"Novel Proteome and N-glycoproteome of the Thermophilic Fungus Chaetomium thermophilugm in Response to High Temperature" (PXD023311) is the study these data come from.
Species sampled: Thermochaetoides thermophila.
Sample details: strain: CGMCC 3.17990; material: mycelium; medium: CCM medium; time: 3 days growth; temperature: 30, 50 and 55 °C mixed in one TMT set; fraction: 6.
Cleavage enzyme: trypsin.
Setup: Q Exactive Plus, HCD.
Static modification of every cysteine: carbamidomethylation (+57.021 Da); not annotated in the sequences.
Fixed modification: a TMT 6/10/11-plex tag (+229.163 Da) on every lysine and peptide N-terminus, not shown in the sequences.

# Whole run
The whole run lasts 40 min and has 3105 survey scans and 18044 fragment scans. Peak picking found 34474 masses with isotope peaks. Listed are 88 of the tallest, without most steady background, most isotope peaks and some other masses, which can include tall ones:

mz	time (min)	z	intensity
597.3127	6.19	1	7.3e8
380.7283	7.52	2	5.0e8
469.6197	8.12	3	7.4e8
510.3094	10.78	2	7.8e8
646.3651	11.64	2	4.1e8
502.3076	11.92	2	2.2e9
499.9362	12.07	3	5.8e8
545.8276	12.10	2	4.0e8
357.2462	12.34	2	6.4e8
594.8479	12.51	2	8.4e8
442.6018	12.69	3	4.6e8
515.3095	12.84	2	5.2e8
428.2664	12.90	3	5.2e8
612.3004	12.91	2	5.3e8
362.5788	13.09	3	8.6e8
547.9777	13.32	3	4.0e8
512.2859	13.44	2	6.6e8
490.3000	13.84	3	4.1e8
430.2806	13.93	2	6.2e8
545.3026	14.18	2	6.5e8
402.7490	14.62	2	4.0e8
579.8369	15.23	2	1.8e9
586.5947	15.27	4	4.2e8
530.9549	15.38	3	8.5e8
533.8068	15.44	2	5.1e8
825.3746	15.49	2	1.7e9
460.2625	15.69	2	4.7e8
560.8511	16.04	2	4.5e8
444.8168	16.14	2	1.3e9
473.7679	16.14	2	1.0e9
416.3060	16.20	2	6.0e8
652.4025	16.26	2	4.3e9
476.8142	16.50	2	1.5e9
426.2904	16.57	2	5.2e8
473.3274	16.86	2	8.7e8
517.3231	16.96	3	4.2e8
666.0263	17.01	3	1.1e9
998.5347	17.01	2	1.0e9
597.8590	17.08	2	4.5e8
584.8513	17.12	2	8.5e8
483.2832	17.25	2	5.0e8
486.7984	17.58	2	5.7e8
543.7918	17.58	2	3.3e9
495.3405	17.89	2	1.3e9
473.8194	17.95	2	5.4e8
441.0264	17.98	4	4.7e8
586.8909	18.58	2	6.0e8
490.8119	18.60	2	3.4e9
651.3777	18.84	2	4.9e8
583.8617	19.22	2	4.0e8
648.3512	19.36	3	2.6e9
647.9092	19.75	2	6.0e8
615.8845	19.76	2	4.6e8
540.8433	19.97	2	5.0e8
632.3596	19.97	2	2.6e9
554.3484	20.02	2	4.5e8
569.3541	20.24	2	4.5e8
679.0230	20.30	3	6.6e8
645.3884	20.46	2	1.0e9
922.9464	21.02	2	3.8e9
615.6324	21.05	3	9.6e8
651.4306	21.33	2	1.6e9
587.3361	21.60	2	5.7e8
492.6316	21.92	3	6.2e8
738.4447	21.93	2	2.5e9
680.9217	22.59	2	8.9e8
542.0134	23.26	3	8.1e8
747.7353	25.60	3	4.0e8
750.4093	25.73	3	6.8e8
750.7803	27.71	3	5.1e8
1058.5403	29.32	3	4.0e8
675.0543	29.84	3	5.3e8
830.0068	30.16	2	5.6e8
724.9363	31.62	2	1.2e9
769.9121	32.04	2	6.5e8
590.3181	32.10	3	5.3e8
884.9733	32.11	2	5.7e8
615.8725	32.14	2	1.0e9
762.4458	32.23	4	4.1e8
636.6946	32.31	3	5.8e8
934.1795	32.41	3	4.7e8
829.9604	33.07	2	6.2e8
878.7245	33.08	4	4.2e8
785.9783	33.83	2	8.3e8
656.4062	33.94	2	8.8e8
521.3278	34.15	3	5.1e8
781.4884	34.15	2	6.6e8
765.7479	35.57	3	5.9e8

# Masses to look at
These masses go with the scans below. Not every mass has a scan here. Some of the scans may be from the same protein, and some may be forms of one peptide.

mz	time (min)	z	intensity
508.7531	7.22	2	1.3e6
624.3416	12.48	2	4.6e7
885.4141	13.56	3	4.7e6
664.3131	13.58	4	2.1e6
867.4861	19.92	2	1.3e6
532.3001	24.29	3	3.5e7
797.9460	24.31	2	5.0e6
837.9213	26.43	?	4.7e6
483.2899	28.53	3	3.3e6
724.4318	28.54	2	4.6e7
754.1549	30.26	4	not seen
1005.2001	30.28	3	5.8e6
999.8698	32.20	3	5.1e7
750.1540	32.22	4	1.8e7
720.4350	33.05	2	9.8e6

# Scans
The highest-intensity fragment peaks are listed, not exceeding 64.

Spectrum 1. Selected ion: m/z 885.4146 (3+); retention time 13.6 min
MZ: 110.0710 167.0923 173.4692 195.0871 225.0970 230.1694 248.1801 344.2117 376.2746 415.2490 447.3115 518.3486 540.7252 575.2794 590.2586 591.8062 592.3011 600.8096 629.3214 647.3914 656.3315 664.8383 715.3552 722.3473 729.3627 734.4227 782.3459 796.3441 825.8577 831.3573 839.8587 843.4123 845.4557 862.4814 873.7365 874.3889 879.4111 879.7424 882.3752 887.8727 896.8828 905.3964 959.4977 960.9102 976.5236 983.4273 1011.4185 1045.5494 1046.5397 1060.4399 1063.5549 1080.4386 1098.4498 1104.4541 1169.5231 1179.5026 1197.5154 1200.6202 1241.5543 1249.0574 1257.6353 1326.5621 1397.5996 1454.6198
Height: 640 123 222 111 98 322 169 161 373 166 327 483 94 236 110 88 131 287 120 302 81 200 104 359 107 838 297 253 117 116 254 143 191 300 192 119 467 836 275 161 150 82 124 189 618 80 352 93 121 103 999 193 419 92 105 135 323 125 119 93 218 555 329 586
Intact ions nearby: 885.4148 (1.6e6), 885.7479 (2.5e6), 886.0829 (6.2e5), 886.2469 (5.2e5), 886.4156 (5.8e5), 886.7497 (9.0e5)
Plausible peptides:
#1 NACFCESVEAGHSNQSEAAK	0.99
Fragment annotation:
ion	m/z
H immonium	110.0710
internal-GH-CO	167.0923
internal-GH	195.0871
internal-HS	225.0970
intact tag	230.1694
b1	344.2117
y1	376.2746
b2	415.2490
y2	447.3115
y3	518.3486
b3	575.2794
y9-H2O^2+	591.8062
y9-NH3^2+	592.3011
y9^2+	600.8096
y10^2+	629.3214
y4	647.3914
y11-NH3^2+	656.3315
y11^2+	664.8383
b4	722.3473
y12^2+	729.3627
y5	734.4227
b12^2+	796.3441
b13^2+	839.8587
y6-NH3	845.4557
y6	862.4814
prec-H2O^3+	879.4111
prec-NH3^3+	879.7424
b5	882.3752
b14-H2O^2+	887.8727
b14^2+	896.8828
y7-NH3	959.4977
b15^2+	960.9102
y7	976.5236
a6	983.4273
b6	1011.4185
y8-H2O	1045.5494
b17-NH3^2+	1060.4399
y8	1063.5549
b7-H2O	1080.4386
b7	1098.4498
a8	1169.5231
b8-H2O	1179.5026
b8	1197.5154
y9	1200.6202
y10	1257.6353
b9	1326.5621
b10	1397.5996
b11	1454.6198

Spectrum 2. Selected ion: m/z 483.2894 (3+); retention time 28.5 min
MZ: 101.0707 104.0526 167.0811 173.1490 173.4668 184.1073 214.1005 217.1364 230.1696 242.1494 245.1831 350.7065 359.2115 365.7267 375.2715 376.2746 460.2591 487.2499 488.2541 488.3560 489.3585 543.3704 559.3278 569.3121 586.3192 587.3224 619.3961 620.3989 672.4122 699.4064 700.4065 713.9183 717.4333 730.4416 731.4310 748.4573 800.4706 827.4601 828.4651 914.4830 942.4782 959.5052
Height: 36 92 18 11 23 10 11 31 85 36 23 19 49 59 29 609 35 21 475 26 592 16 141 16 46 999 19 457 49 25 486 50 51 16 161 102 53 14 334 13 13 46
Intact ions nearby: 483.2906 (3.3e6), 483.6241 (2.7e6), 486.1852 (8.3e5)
Plausible peptides:
#1 EEVLQMLK	0.99
Fragment annotation:
ion	m/z
Q immonium	101.0707
M immonium	104.0526
intact tag	230.1696
internal-LQ	242.1494
y2^2+	245.1831
b1	359.2115
y1	376.2746
a2	460.2591
b2	488.2541
y2	489.3585
a3	559.3278
b3-H2O	569.3121
b3	587.3224
y3	620.3989
a4	672.4122
b4	700.4065
y4-H2O	730.4416
y4-NH3	731.4310
y4	748.4573
a5	800.4706
b5	828.4651
b6-NH3	942.4782
b6	959.5052

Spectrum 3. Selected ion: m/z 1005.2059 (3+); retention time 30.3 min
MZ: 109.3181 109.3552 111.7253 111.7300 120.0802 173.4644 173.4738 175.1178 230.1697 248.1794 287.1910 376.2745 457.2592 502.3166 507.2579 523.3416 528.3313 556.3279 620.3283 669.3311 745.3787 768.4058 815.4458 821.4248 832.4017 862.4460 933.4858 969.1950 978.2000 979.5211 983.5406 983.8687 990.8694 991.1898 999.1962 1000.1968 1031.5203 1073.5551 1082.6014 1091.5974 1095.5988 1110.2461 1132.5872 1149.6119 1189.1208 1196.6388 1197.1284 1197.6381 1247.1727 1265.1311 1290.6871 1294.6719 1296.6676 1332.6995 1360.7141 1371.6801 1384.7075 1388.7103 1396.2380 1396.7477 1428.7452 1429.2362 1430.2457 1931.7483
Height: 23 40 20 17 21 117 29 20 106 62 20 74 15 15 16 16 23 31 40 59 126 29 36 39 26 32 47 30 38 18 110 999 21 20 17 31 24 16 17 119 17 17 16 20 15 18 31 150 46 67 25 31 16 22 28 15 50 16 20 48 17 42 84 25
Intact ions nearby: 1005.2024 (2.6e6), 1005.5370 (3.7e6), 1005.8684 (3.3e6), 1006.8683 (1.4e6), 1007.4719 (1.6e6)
Plausible peptides:
#1 GM(ox)SVPDSASLLLGRPLTEEEYFK	0.90
Fragment annotation:
ion	m/z
F immonium	120.0802
intact tag	230.1697
b1	287.1910
y1	376.2745
b3-CH4SO	457.2592
y2	523.3416
b4-CH4SO	556.3279
b4	620.3283
b6-CH4SO	768.4058
y4	815.4458
b6	832.4017
prec-CH4SO^3+	983.8687
prec-H2O^3+	999.1962
y17-H2O^2+	1082.6014
y17^2+	1091.5974
y19-NH3^2+	1189.1208
y19^2+	1197.6381
y20^2+	1247.1727
y21^2+	1290.6871
y9	1384.7075

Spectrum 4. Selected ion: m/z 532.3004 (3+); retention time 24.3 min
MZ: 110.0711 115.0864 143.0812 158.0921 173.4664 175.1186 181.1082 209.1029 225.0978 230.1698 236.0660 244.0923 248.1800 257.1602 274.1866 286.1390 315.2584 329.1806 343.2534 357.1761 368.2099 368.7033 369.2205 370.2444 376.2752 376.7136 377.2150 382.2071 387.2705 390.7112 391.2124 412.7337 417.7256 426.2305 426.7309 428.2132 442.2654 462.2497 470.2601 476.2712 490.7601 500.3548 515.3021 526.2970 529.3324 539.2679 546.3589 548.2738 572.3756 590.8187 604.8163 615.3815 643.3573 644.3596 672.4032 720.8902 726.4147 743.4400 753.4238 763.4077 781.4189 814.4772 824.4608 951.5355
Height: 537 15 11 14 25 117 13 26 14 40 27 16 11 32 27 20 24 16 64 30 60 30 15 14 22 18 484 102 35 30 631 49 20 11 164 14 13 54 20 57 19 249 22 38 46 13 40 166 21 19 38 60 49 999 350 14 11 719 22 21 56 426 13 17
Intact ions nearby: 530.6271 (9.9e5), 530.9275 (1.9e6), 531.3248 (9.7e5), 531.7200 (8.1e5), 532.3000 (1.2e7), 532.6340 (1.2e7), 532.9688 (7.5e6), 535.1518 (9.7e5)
Plausible peptides:
#1 IWDHAAGDLIVR	0.99
Fragment annotation:
ion	m/z
H immonium	110.0711
internal-AA-CO	115.0864
internal-AA	143.0812
y1-NH3	158.0921
y1	175.1186
internal-HA-CO	181.1082
internal-HA	209.1029
intact tag	230.1698
internal-AGD	244.0923
y2-NH3	257.1602
y2	274.1866
internal-GDL	286.1390
a1	315.2584
b1	343.2534
internal-AGDL	357.1761
y3-NH3	370.2444
b4-H2O^2+	382.2071
y3	387.2705
b4^2+	391.2124
b5-H2O^2+	417.7256
b5^2+	426.7309
b6^2+	462.2497
y9^2+	476.2712
b7^2+	490.7601
y4	500.3548
prec-H2O^3+	526.2970
b2	529.3324
b8-H2O^2+	539.2679
b8^2+	548.2738
b9^2+	604.8163
y5	615.3815
b3	644.3596
y6	672.4032
y7-NH3	726.4147
y7	743.4400
a4	753.4238
b4-H2O	763.4077
b4	781.4189
y8	814.4772
y9	951.5355

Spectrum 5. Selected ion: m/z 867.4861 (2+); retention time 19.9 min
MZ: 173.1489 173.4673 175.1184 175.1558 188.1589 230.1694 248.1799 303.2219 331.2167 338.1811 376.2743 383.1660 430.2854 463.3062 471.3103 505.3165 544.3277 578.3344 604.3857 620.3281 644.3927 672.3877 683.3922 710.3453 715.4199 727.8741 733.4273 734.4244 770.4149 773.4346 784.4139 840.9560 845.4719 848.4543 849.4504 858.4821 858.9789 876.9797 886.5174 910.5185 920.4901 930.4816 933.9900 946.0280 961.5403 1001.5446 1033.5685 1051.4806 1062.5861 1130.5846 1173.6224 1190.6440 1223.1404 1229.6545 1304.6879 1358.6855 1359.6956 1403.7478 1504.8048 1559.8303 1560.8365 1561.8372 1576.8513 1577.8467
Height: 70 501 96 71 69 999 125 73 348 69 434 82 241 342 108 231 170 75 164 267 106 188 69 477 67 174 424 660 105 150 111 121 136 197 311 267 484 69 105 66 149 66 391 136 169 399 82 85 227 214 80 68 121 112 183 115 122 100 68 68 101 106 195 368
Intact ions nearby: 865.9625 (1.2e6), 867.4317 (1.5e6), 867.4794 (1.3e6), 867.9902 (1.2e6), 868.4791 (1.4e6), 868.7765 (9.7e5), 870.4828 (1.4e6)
Plausible peptides:
#1 TVNQTLDEVEK	0.99
Fragment annotation:
ion	m/z
intact tag	230.1694
a1	303.2219
b1	331.2167
y1	376.2743
b2	430.2854
y2	505.3165
b3	544.3277
y3	604.3857
a4	644.3927
b4	672.3877
y4-H2O	715.4199
y4	733.4273
b5	773.4346
y5	848.4543
prec-H2O^2+	858.4821
prec-NH3^2+	858.9789
b6	886.5174
y6	961.5403
b7	1001.5446
y7	1062.5861
b8	1130.5846
y8-NH3	1173.6224
y8	1190.6440
b9	1229.6545
y9	1304.6879
b10	1358.6855
b10 iso1	1359.6956
y10	1403.7478

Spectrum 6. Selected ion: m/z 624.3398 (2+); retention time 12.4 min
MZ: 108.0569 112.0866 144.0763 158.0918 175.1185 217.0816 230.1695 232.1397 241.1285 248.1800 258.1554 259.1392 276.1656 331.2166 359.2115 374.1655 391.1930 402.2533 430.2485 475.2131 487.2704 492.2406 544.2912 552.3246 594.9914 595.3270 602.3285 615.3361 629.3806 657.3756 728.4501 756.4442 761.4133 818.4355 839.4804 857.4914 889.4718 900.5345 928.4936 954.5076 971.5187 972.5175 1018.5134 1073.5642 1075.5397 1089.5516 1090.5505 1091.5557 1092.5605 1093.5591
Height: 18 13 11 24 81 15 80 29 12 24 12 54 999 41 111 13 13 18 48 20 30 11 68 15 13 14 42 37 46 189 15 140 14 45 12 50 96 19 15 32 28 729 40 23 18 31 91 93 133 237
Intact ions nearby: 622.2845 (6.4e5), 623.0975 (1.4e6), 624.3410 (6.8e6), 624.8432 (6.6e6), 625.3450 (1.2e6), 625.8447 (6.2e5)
Plausible peptides:
#1 EAGGLVTDTR	0.99
Fragment annotation:
ion	m/z
R-NH3 immonium	112.0866
y1-NH3	158.0918
y1	175.1185
internal-TD	217.0816
intact tag	230.1695
y2-H2O	258.1554
y2-NH3	259.1392
y2	276.1656
a1	331.2166
b1	359.2115
y3-NH3	374.1655
y3	391.1930
a2	402.2533
b2	430.2485
y4-NH3	475.2131
b3	487.2704
y4	492.2406
b4	544.2912
prec-H2O^2+	615.3361
a5	629.3806
b5	657.3756
a6	728.4501
b6	756.4442
y7	761.4133
y8	818.4355
b7-H2O	839.4804
b7	857.4914
y9	889.4718
b8-H2O	954.5076
b8	972.5175
b9	1073.5642

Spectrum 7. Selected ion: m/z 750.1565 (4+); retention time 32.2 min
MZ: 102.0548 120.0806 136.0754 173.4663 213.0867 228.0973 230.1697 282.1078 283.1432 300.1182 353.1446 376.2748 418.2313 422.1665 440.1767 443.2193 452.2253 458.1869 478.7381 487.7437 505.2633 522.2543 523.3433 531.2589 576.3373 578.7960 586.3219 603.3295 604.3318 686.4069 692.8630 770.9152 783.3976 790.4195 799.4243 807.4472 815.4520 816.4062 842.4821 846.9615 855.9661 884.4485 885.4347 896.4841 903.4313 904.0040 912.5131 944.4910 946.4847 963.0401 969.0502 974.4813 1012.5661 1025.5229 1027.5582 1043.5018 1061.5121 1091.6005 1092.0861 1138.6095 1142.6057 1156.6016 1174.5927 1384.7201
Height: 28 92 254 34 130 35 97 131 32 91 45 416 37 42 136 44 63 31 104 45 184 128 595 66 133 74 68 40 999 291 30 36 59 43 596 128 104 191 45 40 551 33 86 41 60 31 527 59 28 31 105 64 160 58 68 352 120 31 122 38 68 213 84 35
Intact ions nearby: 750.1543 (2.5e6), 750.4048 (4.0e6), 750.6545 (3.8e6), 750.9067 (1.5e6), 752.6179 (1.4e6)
Relative to scan 3, the neutral mass is about 16.00 Da lighter. The peaks in common include that scan's y1, y2, y4, y9 and y17^2+. Shifted by that mass: that scan's b4 to 604.3318, b6 to 816.4062.
Plausible peptides:
#1 GMSVPDSASLLLGRPLTEEEYFK	0.99
Fragment annotation:
ion	m/z
E immonium	102.0548
F immonium	120.0806
Y immonium	136.0754
internal-PD	213.0867
intact tag	230.1697
internal-PDS-H2O	282.1078
internal-PDS	300.1182
y1	376.2748
b2	418.2313
internal-PDSAS	458.1869
b3	505.2633
y2	523.3433
a4	576.3373
b4-H2O	586.3219
b4	604.3318
y3	686.4069
y9^2+	692.8630
y10^2+	770.9152
y11-H2O^2+	790.4195
y11^2+	799.4243
b14^2+	807.4472
y4	815.4520
b6	816.4062
b15-H2O^2+	846.9615
b15^2+	855.9661
b7-H2O	885.4347
b16-NH3^2+	904.0040
b16^2+	912.5131
y5	944.4910
a8	946.4847
b17^2+	963.0401
y14^2+	969.0502
b8	974.4813
y15^2+	1012.5661
b18^2+	1027.5582
b9-H2O	1043.5018
b9	1061.5121
y17^2+	1091.6005
b19^2+	1092.0861
b20^2+	1156.6016
b10	1174.5927
y9	1384.7201

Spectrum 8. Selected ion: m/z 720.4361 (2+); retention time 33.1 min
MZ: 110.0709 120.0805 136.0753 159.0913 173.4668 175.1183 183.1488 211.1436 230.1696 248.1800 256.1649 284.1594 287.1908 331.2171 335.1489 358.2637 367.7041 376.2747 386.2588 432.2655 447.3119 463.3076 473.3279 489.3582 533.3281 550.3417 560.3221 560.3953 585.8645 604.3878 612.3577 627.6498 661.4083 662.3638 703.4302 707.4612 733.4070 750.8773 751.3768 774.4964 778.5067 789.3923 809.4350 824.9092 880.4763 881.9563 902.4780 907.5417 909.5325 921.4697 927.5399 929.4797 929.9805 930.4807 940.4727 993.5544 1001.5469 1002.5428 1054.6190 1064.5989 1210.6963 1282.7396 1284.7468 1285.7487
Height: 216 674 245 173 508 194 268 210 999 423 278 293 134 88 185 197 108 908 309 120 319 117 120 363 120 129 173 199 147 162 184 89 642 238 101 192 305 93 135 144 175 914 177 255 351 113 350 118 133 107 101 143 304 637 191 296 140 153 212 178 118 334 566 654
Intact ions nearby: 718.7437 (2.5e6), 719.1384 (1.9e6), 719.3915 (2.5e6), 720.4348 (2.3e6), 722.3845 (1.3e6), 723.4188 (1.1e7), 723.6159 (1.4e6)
Plausible peptides:
#1 GVFEAFLAK	0.99
Fragment annotation:
ion	m/z
F immonium	120.0805
intact tag	230.1696
b1	287.1908
a2	358.2637
y1	376.2747
b2	386.2588
y2	447.3119
b3	533.3281
y3	560.3953
b4	662.3638
y4	707.4612
b5	733.4070
y5	778.5067
b6	880.4763
y6	907.5417
b7	993.5544
y7	1054.6190
b8	1064.5989

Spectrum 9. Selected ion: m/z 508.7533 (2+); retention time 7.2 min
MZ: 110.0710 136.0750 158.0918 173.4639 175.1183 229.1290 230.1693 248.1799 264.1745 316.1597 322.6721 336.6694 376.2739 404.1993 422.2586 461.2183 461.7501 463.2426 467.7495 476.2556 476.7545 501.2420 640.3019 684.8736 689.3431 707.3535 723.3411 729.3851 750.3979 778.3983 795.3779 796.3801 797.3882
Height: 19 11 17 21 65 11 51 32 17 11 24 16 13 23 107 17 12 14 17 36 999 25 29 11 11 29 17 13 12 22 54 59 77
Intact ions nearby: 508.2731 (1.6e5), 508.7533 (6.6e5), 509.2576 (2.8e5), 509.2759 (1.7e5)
Plausible peptides:
#1 M(ox)YGSSAR	0.90
Fragment annotation:
ion	m/z
Y immonium	136.0750
y1-NH3	158.0918
y1	175.1183
y2-NH3	229.1290
intact tag	230.1693
y3-NH3	316.1597
prec-CH4SO^2+	476.7545
y6	640.3019
b5-CH4SO	707.3535
b6-CH4SO	778.3983

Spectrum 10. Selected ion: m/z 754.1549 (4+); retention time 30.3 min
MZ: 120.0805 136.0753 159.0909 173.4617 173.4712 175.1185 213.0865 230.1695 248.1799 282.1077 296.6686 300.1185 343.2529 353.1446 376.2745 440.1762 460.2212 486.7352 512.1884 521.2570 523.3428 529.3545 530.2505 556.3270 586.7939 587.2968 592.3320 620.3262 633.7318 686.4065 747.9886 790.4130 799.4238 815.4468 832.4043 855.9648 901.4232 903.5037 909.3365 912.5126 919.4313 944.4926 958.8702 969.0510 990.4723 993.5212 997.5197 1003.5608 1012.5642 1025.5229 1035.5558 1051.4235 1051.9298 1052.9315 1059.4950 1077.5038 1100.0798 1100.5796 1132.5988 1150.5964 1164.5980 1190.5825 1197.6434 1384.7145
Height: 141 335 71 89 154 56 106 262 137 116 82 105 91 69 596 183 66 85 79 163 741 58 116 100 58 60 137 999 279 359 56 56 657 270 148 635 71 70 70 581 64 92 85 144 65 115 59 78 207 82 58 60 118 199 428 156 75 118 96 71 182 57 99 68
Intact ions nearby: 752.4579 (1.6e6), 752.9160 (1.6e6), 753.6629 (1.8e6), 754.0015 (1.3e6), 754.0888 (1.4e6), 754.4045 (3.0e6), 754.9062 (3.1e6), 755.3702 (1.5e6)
The same neutral mass as scan 3, in a different charge state and at about the same time. The peaks in common include scan 3's b4, b6, y1, y2, y4, y9 and y19^2+.
Plausible peptides:
#1 GM(ox)SVPDSASLLLGRPLTEEEYFK	0.99
Fragment annotation:
ion	m/z
F immonium	120.0805
Y immonium	136.0753
internal-PD	213.0865
intact tag	230.1695
internal-PDS-H2O	282.1077
internal-PDS	300.1185
y1	376.2745
b3	521.2570
y2	523.3428
b4-CH4SO	556.3270
a4	592.3320
b4	620.3262
y3	686.4065
y11-H2O^2+	790.4130
y11^2+	799.4238
y4	815.4468
b6	832.4043
y12^2+	855.9648
b7-H2O	901.4232
y13-H2O^2+	903.5037
y13^2+	912.5126
b7	919.4313
y5	944.4926
y14^2+	969.0510
b8	990.4723
y15-H2O^2+	1003.5608
y15^2+	1012.5642
b18^2+	1035.5558
b9-H2O	1059.4950
b9	1077.5038
b19^2+	1100.0798
b19^2+ iso1	1100.5796
b20^2+	1164.5980
b10	1190.5825
y19^2+	1197.6434
y9	1384.7145

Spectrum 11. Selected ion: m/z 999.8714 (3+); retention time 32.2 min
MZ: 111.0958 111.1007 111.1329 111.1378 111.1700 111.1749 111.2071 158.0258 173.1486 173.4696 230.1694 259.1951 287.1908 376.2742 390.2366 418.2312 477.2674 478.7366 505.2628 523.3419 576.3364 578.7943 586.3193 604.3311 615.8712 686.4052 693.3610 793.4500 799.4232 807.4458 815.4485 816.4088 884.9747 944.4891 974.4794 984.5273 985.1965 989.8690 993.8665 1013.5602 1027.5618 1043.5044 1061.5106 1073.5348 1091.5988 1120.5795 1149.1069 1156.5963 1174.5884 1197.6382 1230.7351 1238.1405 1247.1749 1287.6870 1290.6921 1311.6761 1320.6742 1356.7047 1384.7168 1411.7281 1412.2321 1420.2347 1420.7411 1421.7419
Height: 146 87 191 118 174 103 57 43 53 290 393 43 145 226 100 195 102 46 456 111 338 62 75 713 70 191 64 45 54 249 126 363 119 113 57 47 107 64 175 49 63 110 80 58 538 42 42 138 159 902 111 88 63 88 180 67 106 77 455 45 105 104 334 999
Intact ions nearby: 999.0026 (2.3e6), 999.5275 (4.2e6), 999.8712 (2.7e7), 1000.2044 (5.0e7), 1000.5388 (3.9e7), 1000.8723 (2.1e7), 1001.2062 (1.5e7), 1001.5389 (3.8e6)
Same neutral mass as scan 7, at another charge and at about the same time. Shared peaks include that scan's y1, y2, y3, y4, y5, y9, y11^2+ and y17^2+.
Plausible peptides:
#1 GMSVPDSASLLLGRPLTEEEYFK	0.99
Fragment annotation:
ion	m/z
intact tag	230.1694
a1	259.1951
b1	287.1908
y1	376.2742
a2	390.2366
b2	418.2312
a3	477.2674
b3	505.2628
y2	523.3419
a4	576.3364
y7-H2O^2+	578.7943
b4-H2O	586.3193
b4	604.3311
y3	686.4052
y11^2+	799.4232
b14^2+	807.4458
y4	815.4485
b6	816.4088
y5	944.4891
b8	974.4794
prec-H2O^3+	993.8665
b18^2+	1027.5618
b9-H2O	1043.5044
b9	1061.5106
y6	1073.5348
y17^2+	1091.5988
y18^2+	1149.1069
b20^2+	1156.5963
b10	1174.5884
y19^2+	1197.6382
b21^2+	1238.1405
y20^2+	1247.1749
b11	1287.6870
y21^2+	1290.6921
b22^2+	1311.6761
y9	1384.7168

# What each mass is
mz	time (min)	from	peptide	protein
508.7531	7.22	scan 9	M(ox)YGSSAR	ZW10 C-terminal helical domain-containing protein (G0SGF9)
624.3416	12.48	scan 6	EAGGLVTDTR	3'(2'),5'-bisphosphate nucleotidase (G0S8U6)
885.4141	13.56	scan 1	NACFCESVEAGHSNQSEAAK	3'(2'),5'-bisphosphate nucleotidase (G0S8U6)
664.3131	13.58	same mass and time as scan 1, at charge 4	NACFCESVEAGHSNQSEAAK	3'(2'),5'-bisphosphate nucleotidase (G0S8U6)
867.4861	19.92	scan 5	TVNQTLDEVEK	ZW10 C-terminal helical domain-containing protein (G0SGF9)
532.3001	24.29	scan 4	IWDHAAGDLIVR	3'(2'),5'-bisphosphate nucleotidase (G0S8U6)
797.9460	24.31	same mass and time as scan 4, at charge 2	IWDHAAGDLIVR	3'(2'),5'-bisphosphate nucleotidase (G0S8U6)
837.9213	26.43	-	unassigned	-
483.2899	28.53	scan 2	EEVLQMLK	Rhodanese-like domain-containing protein (G0SEK7)
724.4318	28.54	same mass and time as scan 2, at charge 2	EEVLQMLK	Rhodanese-like domain-containing protein (G0SEK7)
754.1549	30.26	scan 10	GM(ox)SVPDSASLLLGRPLTEEEYFK	Putative farnesyl pyrophosphate protein (G0S7R8)
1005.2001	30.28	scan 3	GM(ox)SVPDSASLLLGRPLTEEEYFK	Putative farnesyl pyrophosphate protein (G0S7R8)
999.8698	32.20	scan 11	GMSVPDSASLLLGRPLTEEEYFK	Putative farnesyl pyrophosphate protein (G0S7R8)
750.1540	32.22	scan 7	GMSVPDSASLLLGRPLTEEEYFK	Putative farnesyl pyrophosphate protein (G0S7R8)
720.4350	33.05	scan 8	GVFEAFLAK	Putative farnesyl pyrophosphate protein (G0S7R8)

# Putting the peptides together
- Scans 1, 4 and 6: 3 peptides of 3'(2'),5'-bisphosphate nucleotidase (CTHT_0043470, G0S8U6, Chaetomium thermophilum). These scans cover residues 233-252 and 296-317 of its 358 residues.
- Scans 3, 7, 8, 10 and 11: 2 peptides of Putative farnesyl pyrophosphate protein (CTHT_0028580, G0S7R8, Chaetomium thermophilum). These scans cover residues 54-76 and 333-341 of its 347 residues.
- Scans 5 and 9: 2 peptides of ZW10 C-terminal helical domain-containing protein (CTHT_0066190, G0SGF9, Chaetomium thermophilum). These scans cover residues 135-145 and 773-779 of its 861 residues.